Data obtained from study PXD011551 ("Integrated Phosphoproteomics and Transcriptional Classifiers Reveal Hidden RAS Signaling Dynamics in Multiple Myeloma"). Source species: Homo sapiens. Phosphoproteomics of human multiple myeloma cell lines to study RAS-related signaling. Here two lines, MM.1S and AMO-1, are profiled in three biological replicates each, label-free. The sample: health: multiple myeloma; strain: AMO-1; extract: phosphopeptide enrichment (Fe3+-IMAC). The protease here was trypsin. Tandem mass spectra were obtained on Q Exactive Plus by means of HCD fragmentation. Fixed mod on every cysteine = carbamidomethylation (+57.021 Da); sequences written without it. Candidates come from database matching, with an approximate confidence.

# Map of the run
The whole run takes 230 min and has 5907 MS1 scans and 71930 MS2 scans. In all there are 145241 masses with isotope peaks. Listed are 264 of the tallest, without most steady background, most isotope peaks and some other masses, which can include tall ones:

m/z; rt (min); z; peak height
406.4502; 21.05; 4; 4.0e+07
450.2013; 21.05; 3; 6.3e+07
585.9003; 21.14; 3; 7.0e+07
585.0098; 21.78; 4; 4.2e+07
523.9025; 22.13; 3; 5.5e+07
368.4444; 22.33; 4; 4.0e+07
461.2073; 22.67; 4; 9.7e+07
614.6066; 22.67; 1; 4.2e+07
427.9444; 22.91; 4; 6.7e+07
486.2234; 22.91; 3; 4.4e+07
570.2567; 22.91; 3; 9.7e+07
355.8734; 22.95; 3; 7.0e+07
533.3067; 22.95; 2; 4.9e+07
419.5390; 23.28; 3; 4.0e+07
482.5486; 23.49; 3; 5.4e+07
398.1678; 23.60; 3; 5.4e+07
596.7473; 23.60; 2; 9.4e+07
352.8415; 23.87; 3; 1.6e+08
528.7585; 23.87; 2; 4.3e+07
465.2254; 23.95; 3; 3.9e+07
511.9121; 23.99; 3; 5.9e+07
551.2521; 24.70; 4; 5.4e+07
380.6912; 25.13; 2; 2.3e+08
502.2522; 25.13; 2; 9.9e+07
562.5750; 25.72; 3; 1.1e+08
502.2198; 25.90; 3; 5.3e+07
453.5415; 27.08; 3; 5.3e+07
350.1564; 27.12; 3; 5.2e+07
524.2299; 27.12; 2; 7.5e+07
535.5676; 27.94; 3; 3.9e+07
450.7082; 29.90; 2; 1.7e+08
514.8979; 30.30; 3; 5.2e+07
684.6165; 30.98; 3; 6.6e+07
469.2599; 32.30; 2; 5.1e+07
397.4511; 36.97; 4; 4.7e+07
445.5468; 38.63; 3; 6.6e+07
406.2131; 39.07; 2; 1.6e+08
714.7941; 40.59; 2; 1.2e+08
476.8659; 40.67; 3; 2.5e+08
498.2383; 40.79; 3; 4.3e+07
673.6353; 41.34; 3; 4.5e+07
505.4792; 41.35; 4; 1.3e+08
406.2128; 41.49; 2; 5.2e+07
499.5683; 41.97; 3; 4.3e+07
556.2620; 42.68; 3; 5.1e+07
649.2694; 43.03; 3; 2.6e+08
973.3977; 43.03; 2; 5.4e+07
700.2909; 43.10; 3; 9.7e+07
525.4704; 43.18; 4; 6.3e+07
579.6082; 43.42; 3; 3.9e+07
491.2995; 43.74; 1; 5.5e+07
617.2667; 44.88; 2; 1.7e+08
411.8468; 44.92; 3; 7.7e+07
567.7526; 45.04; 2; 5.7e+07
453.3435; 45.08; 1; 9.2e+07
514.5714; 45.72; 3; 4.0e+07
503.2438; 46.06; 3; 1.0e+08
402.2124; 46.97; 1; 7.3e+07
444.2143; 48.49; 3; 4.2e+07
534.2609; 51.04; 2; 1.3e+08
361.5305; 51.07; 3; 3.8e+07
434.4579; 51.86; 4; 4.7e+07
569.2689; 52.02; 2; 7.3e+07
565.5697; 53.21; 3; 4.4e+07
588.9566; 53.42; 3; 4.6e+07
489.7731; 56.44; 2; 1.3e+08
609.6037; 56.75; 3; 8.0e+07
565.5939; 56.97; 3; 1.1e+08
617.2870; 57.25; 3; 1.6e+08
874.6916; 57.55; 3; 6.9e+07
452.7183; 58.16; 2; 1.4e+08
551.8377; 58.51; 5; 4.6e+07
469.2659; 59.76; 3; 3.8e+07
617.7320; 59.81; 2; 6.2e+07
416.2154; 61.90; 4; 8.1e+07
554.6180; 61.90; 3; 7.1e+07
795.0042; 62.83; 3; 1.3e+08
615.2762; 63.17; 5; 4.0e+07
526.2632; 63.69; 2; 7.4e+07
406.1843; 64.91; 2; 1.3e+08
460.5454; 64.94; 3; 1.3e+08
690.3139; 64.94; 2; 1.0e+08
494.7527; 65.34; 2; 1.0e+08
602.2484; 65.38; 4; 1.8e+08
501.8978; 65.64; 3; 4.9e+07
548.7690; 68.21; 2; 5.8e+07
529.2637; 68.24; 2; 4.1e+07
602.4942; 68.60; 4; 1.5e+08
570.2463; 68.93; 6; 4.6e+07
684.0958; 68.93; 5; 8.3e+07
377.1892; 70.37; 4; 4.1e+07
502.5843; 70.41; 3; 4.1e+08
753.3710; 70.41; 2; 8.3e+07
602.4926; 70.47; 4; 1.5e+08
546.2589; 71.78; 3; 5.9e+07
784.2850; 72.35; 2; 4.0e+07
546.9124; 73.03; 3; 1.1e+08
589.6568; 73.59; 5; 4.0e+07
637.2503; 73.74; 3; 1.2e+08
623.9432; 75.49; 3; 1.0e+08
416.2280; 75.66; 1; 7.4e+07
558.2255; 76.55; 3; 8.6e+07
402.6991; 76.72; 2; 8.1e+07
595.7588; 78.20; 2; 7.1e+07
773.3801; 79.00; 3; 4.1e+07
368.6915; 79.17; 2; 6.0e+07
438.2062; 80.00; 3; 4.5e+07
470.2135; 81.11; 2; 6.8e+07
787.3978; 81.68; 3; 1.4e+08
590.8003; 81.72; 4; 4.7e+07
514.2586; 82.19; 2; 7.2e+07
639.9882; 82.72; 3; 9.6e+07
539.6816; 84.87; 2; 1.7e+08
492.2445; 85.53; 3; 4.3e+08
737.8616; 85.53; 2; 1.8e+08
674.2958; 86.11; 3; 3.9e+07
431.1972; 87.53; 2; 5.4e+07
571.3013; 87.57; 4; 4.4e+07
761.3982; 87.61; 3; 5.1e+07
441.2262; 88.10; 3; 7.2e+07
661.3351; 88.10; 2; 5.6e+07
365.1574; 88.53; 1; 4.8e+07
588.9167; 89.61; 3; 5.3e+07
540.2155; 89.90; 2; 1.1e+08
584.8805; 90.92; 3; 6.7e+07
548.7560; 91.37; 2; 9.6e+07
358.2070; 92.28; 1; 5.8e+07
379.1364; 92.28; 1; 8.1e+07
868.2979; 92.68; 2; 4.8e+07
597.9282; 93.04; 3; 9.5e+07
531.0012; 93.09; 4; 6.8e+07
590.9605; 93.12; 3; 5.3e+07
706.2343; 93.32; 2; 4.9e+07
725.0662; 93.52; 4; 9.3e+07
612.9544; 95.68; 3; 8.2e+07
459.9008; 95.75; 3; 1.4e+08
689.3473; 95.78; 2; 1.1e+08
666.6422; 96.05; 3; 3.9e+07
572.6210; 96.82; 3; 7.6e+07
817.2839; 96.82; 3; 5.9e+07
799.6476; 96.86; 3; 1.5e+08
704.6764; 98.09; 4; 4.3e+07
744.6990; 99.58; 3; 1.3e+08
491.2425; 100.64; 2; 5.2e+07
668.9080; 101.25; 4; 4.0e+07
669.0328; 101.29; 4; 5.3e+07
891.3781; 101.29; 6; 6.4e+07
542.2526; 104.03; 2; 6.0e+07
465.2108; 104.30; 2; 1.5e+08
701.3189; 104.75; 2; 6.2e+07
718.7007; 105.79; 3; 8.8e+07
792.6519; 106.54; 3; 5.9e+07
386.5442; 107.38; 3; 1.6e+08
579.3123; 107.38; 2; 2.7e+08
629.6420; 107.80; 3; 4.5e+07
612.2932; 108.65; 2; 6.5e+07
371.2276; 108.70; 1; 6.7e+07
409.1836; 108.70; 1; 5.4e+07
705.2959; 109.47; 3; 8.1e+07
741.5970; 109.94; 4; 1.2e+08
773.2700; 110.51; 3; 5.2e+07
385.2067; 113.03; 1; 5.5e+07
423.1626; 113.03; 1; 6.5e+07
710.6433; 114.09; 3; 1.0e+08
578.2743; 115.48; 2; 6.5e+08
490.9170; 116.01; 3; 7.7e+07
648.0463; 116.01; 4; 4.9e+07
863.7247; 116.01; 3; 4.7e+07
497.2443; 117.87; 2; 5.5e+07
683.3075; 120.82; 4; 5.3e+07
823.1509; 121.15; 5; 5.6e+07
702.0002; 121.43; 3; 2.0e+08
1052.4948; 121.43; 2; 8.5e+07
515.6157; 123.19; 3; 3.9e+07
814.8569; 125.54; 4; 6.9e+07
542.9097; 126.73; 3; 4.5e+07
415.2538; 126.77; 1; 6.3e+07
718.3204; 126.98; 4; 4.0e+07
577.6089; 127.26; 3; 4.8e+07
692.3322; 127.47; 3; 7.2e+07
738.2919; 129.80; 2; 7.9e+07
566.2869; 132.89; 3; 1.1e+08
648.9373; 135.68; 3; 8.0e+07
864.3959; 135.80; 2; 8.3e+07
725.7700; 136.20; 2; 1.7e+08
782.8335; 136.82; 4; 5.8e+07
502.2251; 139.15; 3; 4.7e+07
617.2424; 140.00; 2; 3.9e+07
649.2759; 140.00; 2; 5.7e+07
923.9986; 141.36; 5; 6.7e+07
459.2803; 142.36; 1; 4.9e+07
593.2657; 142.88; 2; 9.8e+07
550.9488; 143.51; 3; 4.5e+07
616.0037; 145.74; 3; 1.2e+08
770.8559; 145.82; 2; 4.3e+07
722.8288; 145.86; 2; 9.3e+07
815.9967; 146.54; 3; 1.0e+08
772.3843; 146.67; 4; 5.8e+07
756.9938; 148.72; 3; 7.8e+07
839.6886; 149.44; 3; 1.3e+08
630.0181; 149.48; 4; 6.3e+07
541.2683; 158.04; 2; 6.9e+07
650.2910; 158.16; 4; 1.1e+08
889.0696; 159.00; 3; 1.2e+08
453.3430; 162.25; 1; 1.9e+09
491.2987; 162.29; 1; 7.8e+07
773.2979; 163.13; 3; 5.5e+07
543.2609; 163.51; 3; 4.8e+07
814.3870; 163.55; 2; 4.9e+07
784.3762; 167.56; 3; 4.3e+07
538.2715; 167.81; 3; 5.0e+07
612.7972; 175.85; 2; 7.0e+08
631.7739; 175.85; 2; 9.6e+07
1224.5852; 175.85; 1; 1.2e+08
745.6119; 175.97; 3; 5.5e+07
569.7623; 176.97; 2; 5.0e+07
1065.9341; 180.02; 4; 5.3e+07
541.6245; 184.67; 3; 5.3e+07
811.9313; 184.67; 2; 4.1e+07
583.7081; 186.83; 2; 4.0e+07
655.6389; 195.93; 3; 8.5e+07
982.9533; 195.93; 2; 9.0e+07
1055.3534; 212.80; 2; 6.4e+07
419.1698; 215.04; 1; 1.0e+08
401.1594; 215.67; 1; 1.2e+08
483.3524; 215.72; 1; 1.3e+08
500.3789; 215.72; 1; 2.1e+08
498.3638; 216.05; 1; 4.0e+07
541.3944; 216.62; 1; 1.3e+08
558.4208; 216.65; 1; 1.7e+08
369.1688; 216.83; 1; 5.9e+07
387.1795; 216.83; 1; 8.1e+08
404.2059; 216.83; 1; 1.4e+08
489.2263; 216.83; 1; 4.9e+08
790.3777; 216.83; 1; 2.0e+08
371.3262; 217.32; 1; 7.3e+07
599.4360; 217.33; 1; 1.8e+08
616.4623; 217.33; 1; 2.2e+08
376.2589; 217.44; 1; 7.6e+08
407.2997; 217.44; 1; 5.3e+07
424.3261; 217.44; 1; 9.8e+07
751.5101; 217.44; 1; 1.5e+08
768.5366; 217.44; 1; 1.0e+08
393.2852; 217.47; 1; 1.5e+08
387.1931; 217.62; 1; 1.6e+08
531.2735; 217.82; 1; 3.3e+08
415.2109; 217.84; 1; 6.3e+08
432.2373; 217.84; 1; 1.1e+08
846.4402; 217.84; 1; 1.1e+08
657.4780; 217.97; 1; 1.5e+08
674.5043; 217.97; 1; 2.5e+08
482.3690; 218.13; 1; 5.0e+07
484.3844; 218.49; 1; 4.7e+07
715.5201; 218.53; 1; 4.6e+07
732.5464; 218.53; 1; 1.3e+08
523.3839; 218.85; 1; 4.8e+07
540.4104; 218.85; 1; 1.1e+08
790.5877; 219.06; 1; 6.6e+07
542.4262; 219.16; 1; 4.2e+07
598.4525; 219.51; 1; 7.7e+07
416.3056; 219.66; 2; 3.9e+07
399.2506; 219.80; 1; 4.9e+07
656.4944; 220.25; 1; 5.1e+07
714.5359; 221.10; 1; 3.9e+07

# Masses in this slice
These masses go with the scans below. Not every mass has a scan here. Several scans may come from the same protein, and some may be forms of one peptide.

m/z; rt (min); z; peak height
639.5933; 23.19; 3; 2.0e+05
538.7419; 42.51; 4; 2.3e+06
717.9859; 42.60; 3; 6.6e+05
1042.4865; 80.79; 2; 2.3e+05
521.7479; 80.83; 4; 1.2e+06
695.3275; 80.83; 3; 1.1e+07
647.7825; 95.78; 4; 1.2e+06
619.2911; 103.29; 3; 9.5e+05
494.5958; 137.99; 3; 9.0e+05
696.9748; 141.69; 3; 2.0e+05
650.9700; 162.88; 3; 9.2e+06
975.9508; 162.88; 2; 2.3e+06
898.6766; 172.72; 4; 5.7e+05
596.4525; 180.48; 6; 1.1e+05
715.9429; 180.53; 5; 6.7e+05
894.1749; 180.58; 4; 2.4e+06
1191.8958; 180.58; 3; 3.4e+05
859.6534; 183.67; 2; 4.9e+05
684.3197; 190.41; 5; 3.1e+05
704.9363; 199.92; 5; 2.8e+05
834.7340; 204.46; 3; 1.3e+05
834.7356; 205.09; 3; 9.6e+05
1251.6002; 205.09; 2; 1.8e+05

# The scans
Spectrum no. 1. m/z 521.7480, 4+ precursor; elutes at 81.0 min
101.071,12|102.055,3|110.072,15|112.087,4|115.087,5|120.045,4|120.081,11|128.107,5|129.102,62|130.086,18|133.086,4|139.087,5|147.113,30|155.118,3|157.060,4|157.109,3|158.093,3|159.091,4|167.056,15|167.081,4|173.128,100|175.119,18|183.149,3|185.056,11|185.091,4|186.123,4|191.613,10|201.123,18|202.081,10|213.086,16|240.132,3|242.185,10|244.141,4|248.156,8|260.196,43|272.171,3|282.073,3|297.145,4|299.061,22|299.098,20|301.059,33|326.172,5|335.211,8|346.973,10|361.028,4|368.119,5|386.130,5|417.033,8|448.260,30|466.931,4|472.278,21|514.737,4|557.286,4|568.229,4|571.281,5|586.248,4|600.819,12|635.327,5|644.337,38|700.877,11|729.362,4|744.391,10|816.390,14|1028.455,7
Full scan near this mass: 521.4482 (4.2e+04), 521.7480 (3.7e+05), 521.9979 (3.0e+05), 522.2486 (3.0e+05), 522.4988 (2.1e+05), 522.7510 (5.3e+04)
Top hit: TVS(ph)DNSLSNSRGEGKPDLK (confidence 0.95)
Source protein: Formin-binding protein 1 (FNBP1, Q96RU3)
Fragment ions: immonium E (102.055); immonium R-NH3 (112.087); y1-H2O+ (129.102); y1-NH3+ (130.086); y1+ (147.113); a2+ (173.128); PD-CO internal (185.091); GK internal (186.123); b2+ (201.123); NS internal (202.081); PD internal (213.086); y2-H2O+ (242.185); SR internal (244.141); y2+ (260.196); PDL internal (326.172); b3+ (368.119); y4+ (472.278); b6-H3PO4+ (586.248); y11++ (600.819); y12-H2O++ (635.327); y12++ (644.337); y13++ (700.877); y14++ (744.391)

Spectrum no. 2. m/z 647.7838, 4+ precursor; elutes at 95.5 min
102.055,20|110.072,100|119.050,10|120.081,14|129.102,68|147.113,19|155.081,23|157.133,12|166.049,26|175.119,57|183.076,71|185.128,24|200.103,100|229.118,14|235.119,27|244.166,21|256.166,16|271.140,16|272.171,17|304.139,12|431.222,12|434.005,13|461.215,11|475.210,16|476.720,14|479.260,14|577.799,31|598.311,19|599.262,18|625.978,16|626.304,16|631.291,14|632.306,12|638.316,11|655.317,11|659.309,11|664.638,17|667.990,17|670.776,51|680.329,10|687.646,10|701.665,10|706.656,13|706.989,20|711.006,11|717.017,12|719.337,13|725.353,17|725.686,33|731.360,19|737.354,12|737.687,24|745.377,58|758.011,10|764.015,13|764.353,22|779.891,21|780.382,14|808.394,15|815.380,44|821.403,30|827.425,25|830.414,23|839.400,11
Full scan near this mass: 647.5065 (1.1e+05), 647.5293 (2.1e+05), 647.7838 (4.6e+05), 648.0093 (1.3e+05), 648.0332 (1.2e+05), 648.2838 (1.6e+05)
Top hit: AQATGS(ph)PHTS(ph)PTHGGGRPMPMPVR via the M+1 peak (confidence 0.80) or AQAT(ph)GSPHTS(ph)PTHGGGRPMPMPVR via the M+1 peak (confidence 0.05)
Positional isomers that this scan does not fully resolve.
Source protein: Dystrobrevin beta (DTNB, O60941)
Fragment ions for the first candidate: immonium H (110.072); y1+ (175.119); b2-NH3+ (183.076); b2+ (200.103); b3+ (271.140); y12+++ (431.222); y11++ (577.799); y18+++ (664.638); y14++ (745.377); y15-H3PO4++ (779.891); y7+ (827.425); y16-H3PO4++ (830.414)

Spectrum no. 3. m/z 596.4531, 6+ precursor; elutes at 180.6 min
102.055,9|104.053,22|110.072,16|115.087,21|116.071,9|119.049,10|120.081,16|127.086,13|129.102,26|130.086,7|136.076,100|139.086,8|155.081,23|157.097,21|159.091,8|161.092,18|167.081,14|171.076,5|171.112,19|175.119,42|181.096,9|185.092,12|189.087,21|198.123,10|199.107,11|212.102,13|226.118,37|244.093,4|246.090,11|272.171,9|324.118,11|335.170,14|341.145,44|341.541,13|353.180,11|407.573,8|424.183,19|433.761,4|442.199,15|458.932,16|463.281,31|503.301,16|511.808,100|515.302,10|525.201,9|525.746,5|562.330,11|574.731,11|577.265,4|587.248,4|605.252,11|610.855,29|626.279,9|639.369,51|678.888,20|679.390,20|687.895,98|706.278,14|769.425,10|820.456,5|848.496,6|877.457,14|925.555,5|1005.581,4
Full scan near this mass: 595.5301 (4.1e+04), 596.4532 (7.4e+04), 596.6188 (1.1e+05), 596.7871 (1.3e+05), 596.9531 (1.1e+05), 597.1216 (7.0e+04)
Top hit: TSSDS(ph)ALHTSVMNPSPQDTYPGPTPPSILPSRR (confidence 0.25) or TSS(ph)DSALHTSVMNPSPQDTYPGPTPPSILPSRR (confidence 0.20) or TSSDSALHTS(ph)VMNPSPQDTYPGPTPPSILPSRR (confidence 0.15) or TSSDSALHTSVMNPS(ph)PQDTYPGPTPPSILPSRR (confidence 0.10)
Positional isomers that this scan does not fully resolve.
Source protein: CREB-regulated transcription coactivator 2 (CRTC2, Q53ET0), if the peptide is right
Fragment ions for the first candidate: immonium M (104.053); immonium H (110.072); PG-CO internal (127.086); immonium Y (136.076); PG internal (155.081); PS-CO internal (157.097); a2+ (161.092); PS-H2O internal (167.081); b2-H2O+ (171.076); PT-CO internal (171.112); y1+ (175.119); PT-H2O internal (181.096); PS internal (185.092); b2+ (189.087); PQ-CO internal (198.123); PT internal (199.107); NP internal (212.102); PQ internal (226.118); QD internal (244.093); MN internal (246.090); PQD internal (341.145); y9+++ (341.541); PGPT internal (353.180); y11+++ (407.573); y13+++ (458.932); y8++ (463.281); y9-NH3++ (503.301); y9++ (511.808); y4+ (515.302); b10-H2O++ (525.201); y10++ (562.330); b11-H2O++ (574.731); PQDTY internal (605.252); y11++ (610.855); PSPQDT internal (626.279); y12++ (639.369); y13-H2O++ (678.888); y13-H2O++ 13C (679.390); y13++ (687.895); b13++ (706.278); y14++ (769.425); y16++ (877.457); y8+ (925.555); y9-NH3+ (1005.581)

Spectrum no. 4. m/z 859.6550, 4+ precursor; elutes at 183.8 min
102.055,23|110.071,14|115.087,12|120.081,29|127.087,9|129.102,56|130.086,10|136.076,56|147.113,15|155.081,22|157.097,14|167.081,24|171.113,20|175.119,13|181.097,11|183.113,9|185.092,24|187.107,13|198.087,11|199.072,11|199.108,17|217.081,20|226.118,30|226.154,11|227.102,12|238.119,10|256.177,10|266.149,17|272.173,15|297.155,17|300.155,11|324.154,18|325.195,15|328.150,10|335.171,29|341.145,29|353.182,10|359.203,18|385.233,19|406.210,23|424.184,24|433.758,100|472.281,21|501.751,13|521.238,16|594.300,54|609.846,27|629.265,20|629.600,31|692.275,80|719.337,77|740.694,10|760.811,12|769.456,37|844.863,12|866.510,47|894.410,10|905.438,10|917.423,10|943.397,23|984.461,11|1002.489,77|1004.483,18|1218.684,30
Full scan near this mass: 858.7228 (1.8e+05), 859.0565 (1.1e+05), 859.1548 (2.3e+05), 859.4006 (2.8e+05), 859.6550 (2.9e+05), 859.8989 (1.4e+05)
Top hit: TS(ph)SDSALHTSVM(ox)NPSPQDTYPGPTPPSILPSR via the M+2 peak (confidence 0.10) or TSS(ph)DSALHTSVM(ox)NPSPQDTYPGPTPPSILPSR via the M+2 peak (confidence 0.10) or TSSDS(ph)ALHTSVM(ox)NPSPQDTYPGPTPPSILPSR via the M+2 peak (confidence 0.10) or TSSDSALHTS(ph)VM(ox)NPSPQDTYPGPTPPSILPSR via the M+2 peak (confidence 0.05)
Positional isomers that this scan does not fully resolve.
Source protein: CREB-regulated transcription coactivator 2 (CRTC2, Q53ET0), if the peptide is right
Fragment ions for the first candidate: immonium H (110.071); immonium Y (136.076); y1+ (175.119); PQD internal (341.145); PGPT internal (353.182); y3+ (359.203); y7++ (385.233); y8++ (433.758); y12++ (609.846); y7+ (769.456); y8+ (866.510); y12+ (1218.684)

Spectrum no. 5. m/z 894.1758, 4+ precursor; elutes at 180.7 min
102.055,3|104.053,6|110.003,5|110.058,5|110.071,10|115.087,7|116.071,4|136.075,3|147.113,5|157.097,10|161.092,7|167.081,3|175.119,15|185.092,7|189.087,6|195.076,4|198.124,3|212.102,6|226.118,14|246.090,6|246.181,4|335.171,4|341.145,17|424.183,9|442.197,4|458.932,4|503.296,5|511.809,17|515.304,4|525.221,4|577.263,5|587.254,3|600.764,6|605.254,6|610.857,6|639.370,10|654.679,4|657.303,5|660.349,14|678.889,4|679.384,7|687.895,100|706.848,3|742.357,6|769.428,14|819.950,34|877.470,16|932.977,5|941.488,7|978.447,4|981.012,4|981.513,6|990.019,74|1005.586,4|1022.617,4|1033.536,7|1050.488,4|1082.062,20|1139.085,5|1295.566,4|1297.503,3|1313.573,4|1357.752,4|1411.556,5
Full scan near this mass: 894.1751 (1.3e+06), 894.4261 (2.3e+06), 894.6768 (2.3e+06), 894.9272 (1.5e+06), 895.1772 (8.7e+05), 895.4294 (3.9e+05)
Top hit: TSS(ph)DSALHTSVMNPSPQDTYPGPTPPSILPSRR (confidence 0.35) or TSSDS(ph)ALHTSVMNPSPQDTYPGPTPPSILPSRR (confidence 0.25) or TSSDSALHTS(ph)VMNPSPQDTYPGPTPPSILPSRR (confidence 0.20) or TSSDSALHT(ph)SVMNPSPQDTYPGPTPPSILPSRR (confidence 0.10)
Positional isomers that this scan does not fully resolve.
Source protein: CREB-regulated transcription coactivator 2 (CRTC2, Q53ET0)
Fragment ions for the first candidate: immonium M (104.053); immonium H (110.071); immonium Y (136.075); PS-CO internal (157.097); a2+ (161.092); PS-H2O internal (167.081); y1+ (175.119); PS internal (185.092); b2+ (189.087); PQ-CO internal (198.124); NP internal (212.102); PQ internal (226.118); MN internal (246.090); PQD internal (341.145); y13+++ (458.932); y9-NH3++ (503.296); y9++ (511.809); y4+ (515.304); PQDTY internal (605.254); y11++ (610.857); y12++ (639.370); y18+++ (660.349); y13-H2O++ (678.889); y13-NH3++ (679.384); y13++ (687.895); y14++ (769.428); y15++ (819.950); y16++ (877.470); y17-NH3++ (932.977); y17++ (941.488); y18-H2O++ (981.012); y18-NH3++ (981.513); y18++ (990.019); y9-NH3+ (1005.586); y9+ (1022.617); y19++ (1033.536); y20++ (1082.062); y21++ (1139.085); b12+ (1297.503); b13-H3PO4+ (1313.573); y13-NH3+ (1357.752); b13+ (1411.556)

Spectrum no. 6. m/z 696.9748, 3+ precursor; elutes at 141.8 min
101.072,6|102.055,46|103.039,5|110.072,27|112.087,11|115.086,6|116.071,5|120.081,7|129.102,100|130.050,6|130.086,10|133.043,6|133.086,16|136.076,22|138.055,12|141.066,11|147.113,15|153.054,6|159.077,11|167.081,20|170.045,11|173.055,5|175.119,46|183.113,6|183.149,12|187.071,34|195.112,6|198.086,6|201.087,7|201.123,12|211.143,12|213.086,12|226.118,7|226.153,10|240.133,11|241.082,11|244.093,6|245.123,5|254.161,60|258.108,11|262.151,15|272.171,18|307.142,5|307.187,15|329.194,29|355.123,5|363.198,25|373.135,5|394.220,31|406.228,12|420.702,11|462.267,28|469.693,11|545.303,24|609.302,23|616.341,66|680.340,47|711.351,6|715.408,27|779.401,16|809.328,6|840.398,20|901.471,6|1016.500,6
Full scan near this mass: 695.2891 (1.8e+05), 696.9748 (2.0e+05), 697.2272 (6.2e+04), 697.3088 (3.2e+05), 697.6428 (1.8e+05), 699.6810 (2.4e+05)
Top hit: RPAS(ph)PYGEADGEVAM(ox)VTSR (confidence 0.99)
Source protein: Transcription factor SOX-5 (SOX5, P35711)
Fragment ions: immonium E (102.055); immonium R-NH3 (112.087); immonium Y (136.076); y1+ (175.119); ADG internal (244.093); y2-NH3+ (245.123); b2+ (254.161); GEA internal (258.108); y2+ (262.151); b3-H2O+ (307.187); y3+ (363.198); GEAD internal (373.135); b4-H3PO4+ (394.220); b8-H3PO4++ (420.702); y4+ (462.267); b8++ (469.693); y5-CH4SO+ (545.303); y5+ (609.302); y6-CH4SO+ (616.341); y6+ (680.340); b7-H3PO4+ (711.351); y7-CH4SO+ (715.408); y7+ (779.401); b7+ (809.328); b8-H3PO4+ (840.398); y9-CH4SO+ (901.471); y10-CH4SO+ (1016.500)

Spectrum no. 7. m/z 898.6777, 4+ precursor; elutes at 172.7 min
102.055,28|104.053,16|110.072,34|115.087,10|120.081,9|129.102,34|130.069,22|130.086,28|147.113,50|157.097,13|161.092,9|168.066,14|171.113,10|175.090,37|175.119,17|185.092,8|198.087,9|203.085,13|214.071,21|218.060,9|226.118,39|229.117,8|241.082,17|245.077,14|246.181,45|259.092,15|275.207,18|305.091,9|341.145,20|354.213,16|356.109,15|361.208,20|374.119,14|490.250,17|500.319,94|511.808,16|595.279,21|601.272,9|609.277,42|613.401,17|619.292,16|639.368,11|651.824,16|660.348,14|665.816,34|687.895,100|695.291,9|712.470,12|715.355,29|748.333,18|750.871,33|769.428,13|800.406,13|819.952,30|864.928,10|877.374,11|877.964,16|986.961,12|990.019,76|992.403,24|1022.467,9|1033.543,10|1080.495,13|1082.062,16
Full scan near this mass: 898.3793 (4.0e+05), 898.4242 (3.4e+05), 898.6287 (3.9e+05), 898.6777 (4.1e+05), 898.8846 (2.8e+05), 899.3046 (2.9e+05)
Top hit: TS(ph)SDSALHTSVM(ox)NPSPQDTYPGPTPPSILPSRR via the M+2 peak (confidence 0.25) or TSS(ph)DSALHTSVM(ox)NPSPQDTYPGPTPPSILPSRR via the M+2 peak (confidence 0.20) or TSSDS(ph)ALHTSVM(ox)NPSPQDTYPGPTPPSILPSRR via the M+2 peak (confidence 0.15) or TSSDSALHTS(ph)VM(ox)NPSPQDTYPGPTPPSILPSRR via the M+2 peak (confidence 0.10)
Positional isomers that this scan does not fully resolve.
Source protein: CREB-regulated transcription coactivator 2 (CRTC2, Q53ET0), if the peptide is right
Fragment ions for the first candidate: immonium M (104.053); immonium H (110.072); y1+ (175.119); PQD internal (341.145); y9++ (511.808); y12++ (639.368); y18+++ (660.348); y13++ (687.895); y14++ (769.428); y15++ (819.952); y18++ (990.019); y19++ (1033.543); y20++ (1082.062)

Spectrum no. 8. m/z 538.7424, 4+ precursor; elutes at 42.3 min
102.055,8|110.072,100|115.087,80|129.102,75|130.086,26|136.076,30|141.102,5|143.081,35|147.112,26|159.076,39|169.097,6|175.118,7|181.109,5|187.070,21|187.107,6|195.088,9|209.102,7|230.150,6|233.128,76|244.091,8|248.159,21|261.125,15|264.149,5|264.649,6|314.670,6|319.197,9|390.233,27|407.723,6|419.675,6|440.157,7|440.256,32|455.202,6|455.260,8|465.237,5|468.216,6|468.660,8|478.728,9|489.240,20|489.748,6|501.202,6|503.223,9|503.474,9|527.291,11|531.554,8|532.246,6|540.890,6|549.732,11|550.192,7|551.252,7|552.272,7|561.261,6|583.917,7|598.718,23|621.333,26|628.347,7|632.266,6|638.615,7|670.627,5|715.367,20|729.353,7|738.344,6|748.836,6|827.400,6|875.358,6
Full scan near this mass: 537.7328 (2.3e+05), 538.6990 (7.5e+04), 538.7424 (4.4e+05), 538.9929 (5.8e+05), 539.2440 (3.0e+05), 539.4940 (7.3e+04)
Top hit: AAPYGHS(ph)RSSEDVSTHAATK (confidence 0.30) or AAPYGHSRS(ph)SEDVSTHAATK (confidence 0.30) or AAPYGHSRSS(ph)EDVSTHAATK (confidence 0.30) or AAPY(ph)GHSRSSEDVSTHAATK (confidence 0.05)
Positional isomers that this scan does not fully resolve.
Source protein: SH2B adapter protein 2 (SH2B2, O14492)
Fragment ions for the first candidate: immonium E (102.055); immonium H (110.072); a2+ (115.087); y1-H2O+ (129.102); y1-NH3+ (130.086); immonium Y (136.076); AP-CO internal (141.102); b2+ (143.081); y1+ (147.112); AP internal (169.097); HA-CO internal (181.109); y4-NH3++ (187.107); GH internal (195.088); HA internal (209.102); y2-H2O+ (230.150); y2+ (248.159); y5++ (264.149); y6++ (314.670); y3+ (319.197); y4+ (390.233); y8++ (407.723); PYGH internal (455.202); y9++ (465.237); y18++++ (503.223); y18++++ 13C (503.474); y5+ (527.291); y16+++ (583.917); y18+++ (670.627); y7+ (715.367); y14-H3PO4++ (729.353)

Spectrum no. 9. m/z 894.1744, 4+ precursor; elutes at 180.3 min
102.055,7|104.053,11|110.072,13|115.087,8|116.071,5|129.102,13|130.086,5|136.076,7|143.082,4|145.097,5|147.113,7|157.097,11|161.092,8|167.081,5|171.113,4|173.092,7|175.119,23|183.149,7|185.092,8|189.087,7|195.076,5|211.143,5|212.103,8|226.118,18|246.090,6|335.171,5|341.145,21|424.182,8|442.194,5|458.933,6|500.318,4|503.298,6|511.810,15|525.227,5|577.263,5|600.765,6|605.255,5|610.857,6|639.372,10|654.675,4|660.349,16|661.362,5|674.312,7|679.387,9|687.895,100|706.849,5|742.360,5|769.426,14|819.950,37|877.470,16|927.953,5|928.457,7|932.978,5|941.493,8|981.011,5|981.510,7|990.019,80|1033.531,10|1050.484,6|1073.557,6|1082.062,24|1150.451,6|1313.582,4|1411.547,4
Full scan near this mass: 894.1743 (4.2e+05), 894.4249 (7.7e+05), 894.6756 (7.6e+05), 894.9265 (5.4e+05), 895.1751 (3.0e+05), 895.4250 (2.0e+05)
Top hit: TSS(ph)DSALHTSVMNPSPQDTYPGPTPPSILPSRR (confidence 0.35) or TSSDS(ph)ALHTSVMNPSPQDTYPGPTPPSILPSRR (confidence 0.25) or TSSDSALHTS(ph)VMNPSPQDTYPGPTPPSILPSRR (confidence 0.15) or TSSDSALHT(ph)SVMNPSPQDTYPGPTPPSILPSRR (confidence 0.10)
Positional isomers that this scan does not fully resolve.
Source protein: CREB-regulated transcription coactivator 2 (CRTC2, Q53ET0)
Fragment ions for the first candidate: immonium M (104.053); immonium H (110.072); immonium Y (136.076); PS-CO internal (157.097); a2+ (161.092); PS-H2O internal (167.081); y1+ (175.119); LP-CO internal (183.149); PS internal (185.092); b2+ (189.087); LP internal (211.143); NP internal (212.103); PQ internal (226.118); MN internal (246.090); PQD internal (341.145); PQDT internal (442.194); y13+++ (458.933); y9-NH3++ (503.298); y9++ (511.810); PSPQD internal (525.227); PQDTY internal (605.255); y11++ (610.857); y12++ (639.372); y18+++ (660.349); y13-NH3++ (679.387); y13++ (687.895); y14++ (769.426); y15++ (819.950); y16++ (877.470); y17-NH3++ (932.978); y17++ (941.493); y18-H2O++ (981.011); y18-NH3++ (981.510); y18++ (990.019); y19++ (1033.531); y20-NH3++ (1073.557); y20++ (1082.062); b13-H3PO4+ (1313.582); b13+ (1411.547)

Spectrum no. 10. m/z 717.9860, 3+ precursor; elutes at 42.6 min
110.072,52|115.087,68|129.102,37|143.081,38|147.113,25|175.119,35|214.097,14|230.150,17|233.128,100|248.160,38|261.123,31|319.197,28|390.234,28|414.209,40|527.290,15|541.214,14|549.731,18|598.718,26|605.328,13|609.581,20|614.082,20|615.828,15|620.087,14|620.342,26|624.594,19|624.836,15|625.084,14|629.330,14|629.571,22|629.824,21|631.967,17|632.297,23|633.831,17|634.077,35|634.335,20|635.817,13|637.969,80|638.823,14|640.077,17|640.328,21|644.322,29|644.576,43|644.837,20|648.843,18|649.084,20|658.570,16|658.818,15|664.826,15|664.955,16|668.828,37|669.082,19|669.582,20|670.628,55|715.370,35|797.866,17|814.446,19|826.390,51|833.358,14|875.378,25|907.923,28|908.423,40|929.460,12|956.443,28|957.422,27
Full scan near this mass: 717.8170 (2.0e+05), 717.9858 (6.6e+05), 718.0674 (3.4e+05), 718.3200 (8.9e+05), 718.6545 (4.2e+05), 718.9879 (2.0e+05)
Top hit: AAPYGHS(ph)RSSEDVSTHAATK (confidence 0.35) or AAPYGHSRSS(ph)EDVSTHAATK (confidence 0.30) or AAPYGHSRS(ph)SEDVSTHAATK (confidence 0.30)
Positional isomers that this scan does not fully resolve.
Source protein: SH2B adapter protein 2 (SH2B2, O14492)
Fragment ions for the first candidate: immonium H (110.072); a2+ (115.087); y1-H2O+ (129.102); b2+ (143.081); y1+ (147.113); y2-H2O+ (230.150); y2+ (248.160); y3+ (319.197); y4+ (390.234); y5+ (527.290); y18+++ (670.628); y7+ (715.370); y8+ (814.446); y16-H3PO4++ (826.390); y16++ (875.378); y17-H3PO4++ (907.923); y17-H3PO4++ 13C (908.423); y9+ (929.460); y18-H3PO4++ (956.443)

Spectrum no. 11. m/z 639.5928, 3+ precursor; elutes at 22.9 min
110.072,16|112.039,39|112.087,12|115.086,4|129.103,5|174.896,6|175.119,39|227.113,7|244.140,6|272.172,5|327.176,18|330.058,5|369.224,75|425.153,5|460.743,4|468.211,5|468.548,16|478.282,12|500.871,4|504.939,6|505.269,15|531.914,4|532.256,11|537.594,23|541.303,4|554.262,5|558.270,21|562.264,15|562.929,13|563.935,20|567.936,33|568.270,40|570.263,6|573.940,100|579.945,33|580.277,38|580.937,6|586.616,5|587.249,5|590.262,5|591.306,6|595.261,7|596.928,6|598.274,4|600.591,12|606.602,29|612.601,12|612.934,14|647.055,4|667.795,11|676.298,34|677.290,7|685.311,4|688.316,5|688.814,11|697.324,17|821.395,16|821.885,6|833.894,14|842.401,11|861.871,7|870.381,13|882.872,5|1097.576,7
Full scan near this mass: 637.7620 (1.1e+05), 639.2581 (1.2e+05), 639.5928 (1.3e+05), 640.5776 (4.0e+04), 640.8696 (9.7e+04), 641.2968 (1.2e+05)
Top hit: no confident match

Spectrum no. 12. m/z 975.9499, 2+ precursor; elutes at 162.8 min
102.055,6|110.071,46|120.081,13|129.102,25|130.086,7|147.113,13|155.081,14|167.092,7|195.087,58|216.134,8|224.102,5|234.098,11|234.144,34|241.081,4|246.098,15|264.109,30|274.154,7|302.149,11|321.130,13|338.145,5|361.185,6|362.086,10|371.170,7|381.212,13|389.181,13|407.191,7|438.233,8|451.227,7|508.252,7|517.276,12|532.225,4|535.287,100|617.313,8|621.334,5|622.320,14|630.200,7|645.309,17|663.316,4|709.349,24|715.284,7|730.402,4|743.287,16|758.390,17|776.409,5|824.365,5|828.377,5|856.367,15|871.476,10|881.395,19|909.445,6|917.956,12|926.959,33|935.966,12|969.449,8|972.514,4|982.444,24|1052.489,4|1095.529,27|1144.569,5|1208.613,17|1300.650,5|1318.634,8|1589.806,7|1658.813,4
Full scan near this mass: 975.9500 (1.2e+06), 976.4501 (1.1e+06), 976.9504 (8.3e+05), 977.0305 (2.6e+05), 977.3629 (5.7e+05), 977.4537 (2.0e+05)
Top hit: HGS(ph)GPNIILTGDSSPGFSK (confidence 0.98)
Source protein: CREB-regulated transcription coactivator 2 (CRTC2, Q53ET0)
Fragment ions: immonium H (110.071); immonium F (120.081); y1-H2O+ (129.102); y1-NH3+ (130.086); y1+ (147.113); GP internal (155.081); a2+ (167.092); b2+ (195.087); y2-H2O+ (216.134); y2+ (234.144); b3-H3PO4+ (264.109); PGF internal (302.149); b4-H3PO4+ (321.130); b3+ (362.086); y3+ (381.212); SPGF internal (389.181); y4+ (438.233); y5-H2O+ (517.276); b6-H3PO4+ (532.225); y5+ (535.287); y6+ (622.320); b6+ (630.200); b7-H3PO4+ (645.309); y7+ (709.349); b7+ (743.287); b8-H3PO4+ (758.390); a8+ (828.377); b8+ (856.367); b9-H3PO4+ (871.476); y9+ (881.395); parent-H3PO4++ (926.959); b9+ (969.449); b10-H3PO4+ (972.514); y10+ (982.444); b10-H2O+ (1052.489); y11+ (1095.529); b12-H3PO4+ (1144.569); y12+ (1208.613); b14-H3PO4+ (1318.634); y16+ (1589.806)

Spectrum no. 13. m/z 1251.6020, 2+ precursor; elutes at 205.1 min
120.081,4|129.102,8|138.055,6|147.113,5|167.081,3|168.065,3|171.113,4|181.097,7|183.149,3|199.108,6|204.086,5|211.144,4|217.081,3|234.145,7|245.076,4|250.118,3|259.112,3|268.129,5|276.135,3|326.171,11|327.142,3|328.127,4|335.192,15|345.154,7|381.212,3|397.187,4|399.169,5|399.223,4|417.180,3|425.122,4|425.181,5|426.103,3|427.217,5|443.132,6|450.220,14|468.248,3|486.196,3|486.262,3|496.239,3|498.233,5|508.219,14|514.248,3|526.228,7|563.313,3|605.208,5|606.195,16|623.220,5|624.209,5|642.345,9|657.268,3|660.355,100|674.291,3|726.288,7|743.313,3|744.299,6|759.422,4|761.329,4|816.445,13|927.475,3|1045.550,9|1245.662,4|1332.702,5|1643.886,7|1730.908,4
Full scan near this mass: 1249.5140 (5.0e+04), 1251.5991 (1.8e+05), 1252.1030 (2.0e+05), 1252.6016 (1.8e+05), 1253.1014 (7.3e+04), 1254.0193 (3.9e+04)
Top hit: QFS(ph)PTMSPTLSSITQGVPLDTSK (confidence 0.99)
Source protein: CREB-regulated transcription coactivator 2 (CRTC2, Q53ET0)
Fragment ions: immonium F (120.081); y1-H2O+ (129.102); y1+ (147.113); PT-CO internal (171.113); PT-H2O internal (181.097); PL-CO internal (183.149); PT internal (199.108); PL internal (211.144); DT internal (217.081); y2+ (234.145); b2-NH3+ (259.112); b2+ (276.135); PLD internal (326.171); y3+ (335.192); b3-H3PO4+ (345.154); SPTL internal (399.223); PTMS internal (417.180); b3-H2O+ (425.122); b3-NH3+ (426.103); PLDT internal (427.217); b3+ (443.132); y4+ (450.220); PLDTS internal (514.248); b5-H2O+ (623.220); b5-NH3+ (624.209); y6-H2O+ (642.345); y6+ (660.355); b6-H3PO4+ (674.291); y7+ (759.422); b7-H3PO4+ (761.329); y8+ (816.445); y9-NH3+ (927.475); y10+ (1045.550); y12+ (1245.662); y13+ (1332.702); y16+ (1643.886); y17+ (1730.908)

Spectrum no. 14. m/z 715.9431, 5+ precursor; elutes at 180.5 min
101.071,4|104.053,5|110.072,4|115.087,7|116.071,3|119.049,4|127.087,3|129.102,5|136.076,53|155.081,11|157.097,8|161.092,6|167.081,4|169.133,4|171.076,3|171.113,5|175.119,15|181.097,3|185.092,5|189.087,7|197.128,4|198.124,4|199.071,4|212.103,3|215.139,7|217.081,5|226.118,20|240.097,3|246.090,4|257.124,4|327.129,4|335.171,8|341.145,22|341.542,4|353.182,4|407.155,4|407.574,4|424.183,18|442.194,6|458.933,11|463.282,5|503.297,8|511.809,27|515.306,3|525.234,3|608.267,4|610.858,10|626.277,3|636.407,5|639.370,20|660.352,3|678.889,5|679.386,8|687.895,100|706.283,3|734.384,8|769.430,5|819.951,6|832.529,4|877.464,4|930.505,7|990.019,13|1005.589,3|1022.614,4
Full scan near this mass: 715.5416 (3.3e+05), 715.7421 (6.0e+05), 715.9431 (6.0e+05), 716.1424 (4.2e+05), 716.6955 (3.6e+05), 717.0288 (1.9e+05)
Top hit: TSSDSALHTSVMNPS(ph)PQDTYPGPTPPSILPSRR via the M+2 peak (confidence 0.25) or TSS(ph)DSALHTSVMNPSPQDTYPGPTPPSILPSRR via the M+2 peak (confidence 0.20) or TSSDS(ph)ALHTSVMNPSPQDTYPGPTPPSILPSRR via the M+2 peak (confidence 0.20) or TSSDSALHTS(ph)VMNPSPQDTYPGPTPPSILPSRR via the M+2 peak (confidence 0.15)
Positional isomers that this scan does not fully resolve.
Source protein: CREB-regulated transcription coactivator 2 (CRTC2, Q53ET0), if the peptide is right
Fragment ions for the first candidate: immonium Q (101.071); immonium M (104.053); immonium H (110.072); PG-CO internal (127.087); immonium Y (136.076); PG internal (155.081); PS-CO internal (157.097); a2+ (161.092); PS-H2O internal (167.081); b2-H2O+ (171.076); y1+ (175.119); PS internal (185.092); b2+ (189.087); PQ-CO internal (198.124); DT-H2O internal (199.071); NP internal (212.103); DT internal (217.081); PQ internal (226.118); MN internal (246.090); PQD internal (341.145); y9+++ (341.542); PGPT internal (353.182); y11+++ (407.574); PQDT internal (442.194); y13+++ (458.933); y8++ (463.282); y9-NH3++ (503.297); y9++ (511.809); y4+ (515.306); y11++ (610.858); y12++ (639.370); y18+++ (660.352); y13-H2O++ (678.889); y13-NH3++ (679.386); y13++ (687.895); y14++ (769.430); y15++ (819.951); y16++ (877.464); y18++ (990.019); y9-NH3+ (1005.589); y9+ (1022.614)

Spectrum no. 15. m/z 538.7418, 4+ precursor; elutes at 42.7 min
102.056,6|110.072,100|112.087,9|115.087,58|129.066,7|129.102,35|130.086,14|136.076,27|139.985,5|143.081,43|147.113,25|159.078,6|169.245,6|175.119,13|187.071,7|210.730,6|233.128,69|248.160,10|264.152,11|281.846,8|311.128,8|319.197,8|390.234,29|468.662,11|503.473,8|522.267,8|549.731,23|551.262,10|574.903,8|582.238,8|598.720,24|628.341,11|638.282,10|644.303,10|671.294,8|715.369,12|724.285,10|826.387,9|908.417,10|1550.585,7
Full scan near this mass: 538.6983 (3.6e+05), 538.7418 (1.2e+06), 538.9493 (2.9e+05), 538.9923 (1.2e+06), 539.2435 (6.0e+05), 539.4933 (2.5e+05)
Top hit: AAPYGHS(ph)RSSEDVSTHAATK (confidence 0.30) or AAPYGHSRSS(ph)EDVSTHAATK (confidence 0.30) or AAPYGHSRS(ph)SEDVSTHAATK (confidence 0.30)
Positional isomers that this scan does not fully resolve.
Source protein: SH2B adapter protein 2 (SH2B2, O14492)
Fragment ions for the first candidate: immonium E (102.056); immonium H (110.072); immonium R-NH3 (112.087); a2+ (115.087); y1-H2O+ (129.102); y1-NH3+ (130.086); immonium Y (136.076); b2+ (143.081); y1+ (147.113); y2+ (248.160); y5++ (264.152); y3+ (319.197); y4+ (390.234); y6+ (628.341); y17+++ (638.282); y7+ (715.369); y16-H3PO4++ (826.387)

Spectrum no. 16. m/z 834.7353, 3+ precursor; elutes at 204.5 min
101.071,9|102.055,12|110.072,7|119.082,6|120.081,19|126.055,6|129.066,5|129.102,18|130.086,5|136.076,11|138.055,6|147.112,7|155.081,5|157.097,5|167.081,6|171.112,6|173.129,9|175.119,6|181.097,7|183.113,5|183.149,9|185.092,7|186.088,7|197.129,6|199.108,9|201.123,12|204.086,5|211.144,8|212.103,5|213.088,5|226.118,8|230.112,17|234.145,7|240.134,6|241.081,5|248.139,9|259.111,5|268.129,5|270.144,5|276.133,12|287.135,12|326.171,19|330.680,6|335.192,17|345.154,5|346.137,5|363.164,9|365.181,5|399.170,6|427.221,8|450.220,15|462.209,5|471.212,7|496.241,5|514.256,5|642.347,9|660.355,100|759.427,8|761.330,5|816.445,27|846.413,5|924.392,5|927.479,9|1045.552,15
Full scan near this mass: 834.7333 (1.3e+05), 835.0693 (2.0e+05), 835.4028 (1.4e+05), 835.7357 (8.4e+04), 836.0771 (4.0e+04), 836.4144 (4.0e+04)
Same neutral mass as scan 13, in a different charge state. A modification may sit on another residue here, which would move the fragments between the two sites. Shared peaks include that scan's y1+, y2+, y3+, y4+, y6+, y7+, y8+ and y10+.
Top hit: QFSPTMS(ph)PTLSSITQGVPLDTSK (confidence 0.75) or QFSPT(ph)MSPTLSSITQGVPLDTSK (confidence 0.05) or QFSPTMSPTLS(ph)SITQGVPLDTSK (confidence 0.05) or QFSPTMSPTLSS(ph)ITQGVPLDTSK (confidence 0.05)
Positional isomers that this scan does not fully resolve.
Source protein: CREB-regulated transcription coactivator 2 (CRTC2, Q53ET0)
Fragment ions for the first candidate: a1+ (101.071); immonium F (120.081); y1-H2O+ (129.102); y1-NH3+ (130.086); y1+ (147.112); GV internal (157.097); SP-H2O internal (167.081); PT-CO internal (171.112); LS-CO internal (173.129); PT-H2O internal (181.097); LS-H2O internal (183.113); PL-CO internal (183.149); SP internal (185.092); QG internal (186.088); VP internal (197.129); PT internal (199.108); LS internal (201.123); PL internal (211.144); TQ-H2O internal (212.103); TQ internal (230.112); y2+ (234.145); a2+ (248.139); b2-NH3+ (259.111); b2+ (276.133); TQG internal (287.135); PLD internal (326.171); y6++ (330.680); y3+ (335.192); b3-H2O+ (345.154); b3-NH3+ (346.137); b3+ (363.164); PLDT internal (427.221); y4+ (450.220); y6-H2O+ (642.347); y6+ (660.355); y7+ (759.427); b7-H3PO4+ (761.330); y8+ (816.445); y9-NH3+ (927.479); y10+ (1045.552)

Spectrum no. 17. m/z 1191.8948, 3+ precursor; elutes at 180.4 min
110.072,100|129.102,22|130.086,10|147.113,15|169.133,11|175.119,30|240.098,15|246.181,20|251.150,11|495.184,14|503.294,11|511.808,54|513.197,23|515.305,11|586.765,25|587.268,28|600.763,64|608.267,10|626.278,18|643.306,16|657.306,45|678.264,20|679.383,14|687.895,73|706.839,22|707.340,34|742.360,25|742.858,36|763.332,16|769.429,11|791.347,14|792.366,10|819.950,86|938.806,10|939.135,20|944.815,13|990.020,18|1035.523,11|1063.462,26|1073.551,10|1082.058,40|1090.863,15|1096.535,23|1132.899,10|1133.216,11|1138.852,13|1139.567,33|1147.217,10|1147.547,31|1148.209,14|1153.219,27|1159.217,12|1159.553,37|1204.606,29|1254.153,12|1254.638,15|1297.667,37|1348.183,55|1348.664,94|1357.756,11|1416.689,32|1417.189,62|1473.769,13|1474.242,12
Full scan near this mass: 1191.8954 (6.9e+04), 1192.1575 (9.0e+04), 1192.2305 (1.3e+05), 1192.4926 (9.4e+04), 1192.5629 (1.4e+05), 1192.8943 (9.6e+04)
Top hit: TS(ph)SDSALHTSVMNPSPQDTYPGPTPPSILPSRR (confidence 0.20) or T(ph)SSDSALHTSVMNPSPQDTYPGPTPPSILPSRR (confidence 0.20) or TSSDS(ph)ALHTSVMNPSPQDTYPGPTPPSILPSRR (confidence 0.20) or TSS(ph)DSALHTSVMNPSPQDTYPGPTPPSILPSRR (confidence 0.20)
Positional isomers that this scan does not fully resolve.
Source protein: CREB-regulated transcription coactivator 2 (CRTC2, Q53ET0)
Fragment ions for the first candidate: immonium H (110.072); y1+ (175.119); LH internal (251.150); y9-NH3++ (503.294); y9++ (511.808); y4+ (515.305); PSPQDT internal (626.278); y13-NH3++ (679.383); y13++ (687.895); y14++ (769.429); y15++ (819.950); y18++ (990.020); y20-NH3++ (1073.551); y20++ (1082.058); y22++ (1204.606); y24++ (1297.667); y25++ (1348.183); y13-NH3+ (1357.756)

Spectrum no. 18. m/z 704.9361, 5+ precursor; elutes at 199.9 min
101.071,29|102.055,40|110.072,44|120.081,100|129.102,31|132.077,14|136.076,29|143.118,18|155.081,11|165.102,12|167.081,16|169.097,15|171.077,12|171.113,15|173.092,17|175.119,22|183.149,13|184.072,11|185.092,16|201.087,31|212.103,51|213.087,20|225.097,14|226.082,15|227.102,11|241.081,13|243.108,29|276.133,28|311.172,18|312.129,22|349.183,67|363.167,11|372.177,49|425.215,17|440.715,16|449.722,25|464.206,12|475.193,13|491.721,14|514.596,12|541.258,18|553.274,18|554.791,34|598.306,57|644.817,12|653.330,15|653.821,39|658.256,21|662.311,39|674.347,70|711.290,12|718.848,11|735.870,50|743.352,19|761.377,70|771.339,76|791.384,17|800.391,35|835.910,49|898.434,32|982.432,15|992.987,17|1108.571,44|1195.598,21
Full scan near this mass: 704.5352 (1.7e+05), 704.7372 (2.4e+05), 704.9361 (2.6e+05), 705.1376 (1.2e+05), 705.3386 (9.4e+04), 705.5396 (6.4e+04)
Top hit: SSHYGGS(ph)LPNVNQIGSGLAEFQSPLHSPLDSSR via the M+2 peak (confidence 0.98)
Source protein: CREB-regulated transcription coactivator 2 (CRTC2, Q53ET0)
Fragment ions: immonium Q (101.071); immonium E (102.055); immonium H (110.072); immonium F (120.081); immonium Y (136.076); IG-CO internal (143.118); SP-H2O internal (167.081); IG internal (171.113); AE-CO internal (173.092); y1+ (175.119); SP internal (185.092); AE internal (201.087); PN internal (212.103); SH internal (225.097); NQ internal (243.108); FQ internal (276.133); PNV internal (311.172); b3+ (312.129); y3+ (349.183); FQS internal (363.167); PNVN internal (425.215); y8-H2O++ (440.715); y8++ (449.722); y4+ (464.206); b4+ (475.193); b10-H3PO4++ (491.721); b11-H3PO4++ (541.258); PNVNQ internal (553.274); y10++ (554.791); y11++ (598.306); y12-H2O++ (653.330); y12-NH3++ (653.821); b7-H3PO4+ (658.256); b13-H3PO4++ (662.311); y6+ (674.347); b13++ (711.290); b14-H3PO4++ (718.848); y13++ (735.870); y7+ (761.377); b8-H3PO4+ (771.339); y14-H2O++ (791.384); y14++ (800.391); y15++ (835.910); y8+ (898.434); b10-H3PO4+ (982.432); y19++ (992.987); y10+ (1108.571); y11+ (1195.598)

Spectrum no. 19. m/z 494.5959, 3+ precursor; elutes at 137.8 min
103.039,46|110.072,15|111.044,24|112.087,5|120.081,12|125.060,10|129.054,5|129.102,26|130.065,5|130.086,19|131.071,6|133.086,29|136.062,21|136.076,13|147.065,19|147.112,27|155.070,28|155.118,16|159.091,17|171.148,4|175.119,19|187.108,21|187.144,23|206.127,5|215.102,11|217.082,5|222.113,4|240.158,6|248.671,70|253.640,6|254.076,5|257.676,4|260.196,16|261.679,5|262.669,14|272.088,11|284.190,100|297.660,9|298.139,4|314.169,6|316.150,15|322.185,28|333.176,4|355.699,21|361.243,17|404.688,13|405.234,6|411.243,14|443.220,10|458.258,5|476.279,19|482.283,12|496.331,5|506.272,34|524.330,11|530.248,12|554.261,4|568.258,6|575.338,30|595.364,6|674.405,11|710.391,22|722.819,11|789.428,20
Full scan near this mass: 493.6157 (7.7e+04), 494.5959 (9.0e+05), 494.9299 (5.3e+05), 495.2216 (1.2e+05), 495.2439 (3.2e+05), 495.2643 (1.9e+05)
Top hit: RKGS(ph)LADVVDTLK (confidence 0.99)
Source protein: Transcription factor SOX-5 (SOX5, P35711) (or a close relative)
Fragment ions: immonium R-NH3 (112.087); y1-H2O+ (129.102); y1-NH3+ (130.086); y1+ (147.112); b4-H3PO4++ (206.127); y2+ (260.196); b5-H3PO4++ (262.669); VDT-H2O internal (298.139); DVV internal (314.169); VDT internal (316.150); b7-H3PO4++ (355.699); y3+ (361.243); b7++ (404.688); b8-H3PO4++ (405.234); b4-H3PO4+ (411.243); y4-H2O+ (458.258); b5-H3PO4+ (524.330); y5+ (575.338); b6-H3PO4+ (595.364); y6+ (674.405); b7-H3PO4+ (710.391); y7+ (789.428)

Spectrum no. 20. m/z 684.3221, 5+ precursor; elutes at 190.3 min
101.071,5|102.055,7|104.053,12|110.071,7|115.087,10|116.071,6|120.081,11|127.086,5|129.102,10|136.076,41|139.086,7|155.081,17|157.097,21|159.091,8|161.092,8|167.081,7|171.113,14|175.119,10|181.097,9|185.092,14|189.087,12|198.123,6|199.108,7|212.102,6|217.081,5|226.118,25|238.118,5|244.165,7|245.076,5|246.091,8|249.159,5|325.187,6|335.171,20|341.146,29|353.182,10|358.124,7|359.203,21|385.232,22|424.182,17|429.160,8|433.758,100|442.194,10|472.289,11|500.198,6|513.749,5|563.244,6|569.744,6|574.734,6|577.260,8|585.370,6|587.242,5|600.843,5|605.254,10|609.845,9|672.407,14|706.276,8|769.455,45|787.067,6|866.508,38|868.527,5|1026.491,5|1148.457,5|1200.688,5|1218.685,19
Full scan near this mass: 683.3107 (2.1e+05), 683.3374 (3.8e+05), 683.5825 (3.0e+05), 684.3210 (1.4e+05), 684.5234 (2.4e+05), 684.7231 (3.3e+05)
Top hit: TSSDS(ph)ALHTSVMNPSPQDTYPGPTPPSILPSR (confidence 0.30) or TSS(ph)DSALHTSVMNPSPQDTYPGPTPPSILPSR (confidence 0.30) or TSSDSALHT(ph)SVMNPSPQDTYPGPTPPSILPSR (confidence 0.10) or TSSDSALHTS(ph)VMNPSPQDTYPGPTPPSILPSR (confidence 0.10)
Positional isomers that this scan does not fully resolve.
Source protein: CREB-regulated transcription coactivator 2 (CRTC2, Q53ET0)
Fragment ions for the first candidate: immonium Q (101.071); immonium M (104.053); immonium H (110.071); PG-CO internal (127.086); immonium Y (136.076); PG internal (155.081); PS-CO internal (157.097); a2+ (161.092); PS-H2O internal (167.081); PT-CO internal (171.113); y1+ (175.119); PT-H2O internal (181.097); PS internal (185.092); b2+ (189.087); PQ-CO internal (198.123); PT internal (199.108); NP internal (212.102); DT internal (217.081); PQ internal (226.118); MN internal (246.091); PQD internal (341.146); PGPT internal (353.182); y3+ (359.203); y7++ (385.232); y8++ (433.758); PQDT internal (442.194); y4+ (472.289); b11-H2O++ (574.734); y5+ (585.370); y12-H2O++ (600.843); PQDTY internal (605.254); y12++ (609.845); y6+ (672.407); b13++ (706.276); y7+ (769.455); y8+ (866.508); b11-H2O+ (1148.457); y12+ (1218.685)

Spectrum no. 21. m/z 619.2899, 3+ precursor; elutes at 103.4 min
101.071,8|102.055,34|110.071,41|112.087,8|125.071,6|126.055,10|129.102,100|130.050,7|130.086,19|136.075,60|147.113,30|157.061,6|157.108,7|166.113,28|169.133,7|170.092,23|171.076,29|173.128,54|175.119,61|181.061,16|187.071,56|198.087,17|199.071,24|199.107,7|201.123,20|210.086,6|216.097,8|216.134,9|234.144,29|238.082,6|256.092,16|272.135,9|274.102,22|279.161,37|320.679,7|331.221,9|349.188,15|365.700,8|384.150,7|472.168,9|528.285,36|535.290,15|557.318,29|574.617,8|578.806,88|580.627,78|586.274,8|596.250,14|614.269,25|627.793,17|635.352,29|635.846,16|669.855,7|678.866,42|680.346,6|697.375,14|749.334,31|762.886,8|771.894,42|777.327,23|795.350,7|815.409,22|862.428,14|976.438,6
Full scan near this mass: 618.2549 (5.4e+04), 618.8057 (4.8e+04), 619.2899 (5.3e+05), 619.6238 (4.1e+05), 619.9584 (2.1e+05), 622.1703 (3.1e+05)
Top hit: QSGESLSSTALGT(ph)PERR (confidence 0.99)
Source protein: Transcription factor SOX-5 (SOX5, P35711)
Fragment ions: a1+ (101.071); immonium E (102.055); immonium R-NH3 (112.087); y1-H2O+ (157.108); y2++ (166.113); y1+ (175.119); b2-H2O+ (198.087); b2-NH3+ (199.071); b2+ (216.097); b3-NH3+ (256.092); SGE internal (274.102); y4++ (279.161); y5-H3PO4++ (320.679); y2+ (331.221); y6-H3PO4++ (349.188); b4-H2O+ (384.150); b5-NH3+ (472.168); y10-H3PO4++ (535.290); y4+ (557.318); y11-H3PO4++ (578.806); y11++ (627.793); y12-H3PO4++ (635.352); y13-H3PO4++ (678.866); y6-H3PO4+ (697.375); y15-H3PO4++ (771.894); y6+ (795.350); y16-H3PO4++ (815.409)

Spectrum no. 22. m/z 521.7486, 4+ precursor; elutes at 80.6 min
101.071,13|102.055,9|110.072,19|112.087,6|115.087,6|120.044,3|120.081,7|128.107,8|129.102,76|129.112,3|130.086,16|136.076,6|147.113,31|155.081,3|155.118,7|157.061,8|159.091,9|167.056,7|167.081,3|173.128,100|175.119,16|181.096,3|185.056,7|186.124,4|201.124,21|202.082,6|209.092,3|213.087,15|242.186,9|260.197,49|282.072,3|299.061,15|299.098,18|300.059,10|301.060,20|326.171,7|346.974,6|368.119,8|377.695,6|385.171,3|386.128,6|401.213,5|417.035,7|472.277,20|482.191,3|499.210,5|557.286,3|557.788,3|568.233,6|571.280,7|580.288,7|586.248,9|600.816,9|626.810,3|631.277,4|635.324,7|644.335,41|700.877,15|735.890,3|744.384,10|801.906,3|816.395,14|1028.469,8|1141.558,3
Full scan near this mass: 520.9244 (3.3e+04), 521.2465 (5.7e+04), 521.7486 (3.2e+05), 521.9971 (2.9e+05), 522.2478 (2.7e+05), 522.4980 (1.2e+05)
Same precursor as scan 1 and at about the same time. The peaks in common include that scan's b3+, y1+, y2+, y4+, y11++, y12++, y13++ and y14++.
Top hit: TVS(ph)DNSLSNSRGEGKPDLK (confidence 0.95)
Source protein: Formin-binding protein 1 (FNBP1, Q96RU3)
Fragment ions: immonium E (102.055); immonium R-NH3 (112.087); y1-H2O+ (129.102); immonium R (129.112); y1-NH3+ (130.086); y1+ (147.113); a2+ (173.128); GK internal (186.124); b2+ (201.124); NS internal (202.082); PD internal (213.087); y2-H2O+ (242.186); y2+ (260.197); PDL internal (326.171); b3+ (368.119); b4-H3PO4+ (385.171); y4+ (472.277); b5-H3PO4+ (499.210); b6-H3PO4+ (586.248); y11++ (600.816); y12-H2O++ (635.324); y12++ (644.335); y13++ (700.877); y14-NH3++ (735.890); y14++ (744.384)

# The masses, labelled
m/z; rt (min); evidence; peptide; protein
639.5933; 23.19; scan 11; unlabelled; -
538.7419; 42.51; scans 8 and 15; AAPYGHS(ph)RSSEDVSTHAATK (site uncertain); SH2B2
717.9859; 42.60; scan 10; AAPYGHS(ph)RSSEDVSTHAATK (site uncertain); SH2B2
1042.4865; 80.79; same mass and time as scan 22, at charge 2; TVS(ph)DNSLSNSRGEGKPDLK; FNBP1
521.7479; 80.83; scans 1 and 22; TVS(ph)DNSLSNSRGEGKPDLK; FNBP1
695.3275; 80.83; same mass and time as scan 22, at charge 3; TVS(ph)DNSLSNSRGEGKPDLK; FNBP1
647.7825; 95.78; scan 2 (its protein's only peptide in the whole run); AQATGS(ph)PHTS(ph)PTHGGGRPMPMPVR via the M+1 peak (site uncertain); DTNB (rests on one peptide)
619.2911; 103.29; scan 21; QSGESLSSTALGT(ph)PERR; SOX5
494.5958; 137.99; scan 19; RKGS(ph)LADVVDTLK; SOX5 (or a close relative)
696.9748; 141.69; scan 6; RPAS(ph)PYGEADGEVAM(ox)VTSR; SOX5
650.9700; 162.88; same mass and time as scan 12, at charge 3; HGS(ph)GPNIILTGDSSPGFSK; CRTC2
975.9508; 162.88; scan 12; HGS(ph)GPNIILTGDSSPGFSK; CRTC2
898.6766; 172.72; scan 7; TS(ph)SDSALHTSVM(ox)NPSPQDTYPGPTPPSILPSRR via the M+2 peak (only a guess); CRTC2, if the peptide is right
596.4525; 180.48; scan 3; TSSDS(ph)ALHTSVMNPSPQDTYPGPTPPSILPSRR (only a guess); CRTC2, if the peptide is right
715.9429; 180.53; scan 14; TSSDSALHTSVMNPS(ph)PQDTYPGPTPPSILPSRR via the M+2 peak (only a guess); CRTC2, if the peptide is right
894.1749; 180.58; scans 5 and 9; TSS(ph)DSALHTSVMNPSPQDTYPGPTPPSILPSRR (site uncertain); CRTC2
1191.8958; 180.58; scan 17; TS(ph)SDSALHTSVMNPSPQDTYPGPTPPSILPSRR (site uncertain); CRTC2
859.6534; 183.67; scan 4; TS(ph)SDSALHTSVM(ox)NPSPQDTYPGPTPPSILPSR via the M+2 peak (only a guess); CRTC2, if the peptide is right
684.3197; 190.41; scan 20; TSSDS(ph)ALHTSVMNPSPQDTYPGPTPPSILPSR (site uncertain); CRTC2
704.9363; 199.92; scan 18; SSHYGGS(ph)LPNVNQIGSGLAEFQSPLHSPLDSSR via the M+2 peak; CRTC2
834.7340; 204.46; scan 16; QFSPTMS(ph)PTLSSITQGVPLDTSK (site uncertain); CRTC2
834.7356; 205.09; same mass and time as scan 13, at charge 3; QFS(ph)PTMSPTLSSITQGVPLDTSK; CRTC2
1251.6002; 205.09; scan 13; QFS(ph)PTMSPTLSSITQGVPLDTSK; CRTC2

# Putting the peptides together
- Scans 5, 9, 12, 13, 16, 17, 18 and 20: 5 peptides of CREB-regulated transcription coactivator 2 (CRTC2, Q53ET0). These scans cover residues 64-96, 169-201, 454-476 and 611-629 of its 693 residues. Scans 3, 4, 7 and 14 may belong here too.
- Scans 6, 19 and 21: 3 peptides of Transcription factor SOX-5 (SOX5, P35711). These scans cover residues 18-36 and 119-147 of its 763 residues. 1 of the peptides could also come from a close relative.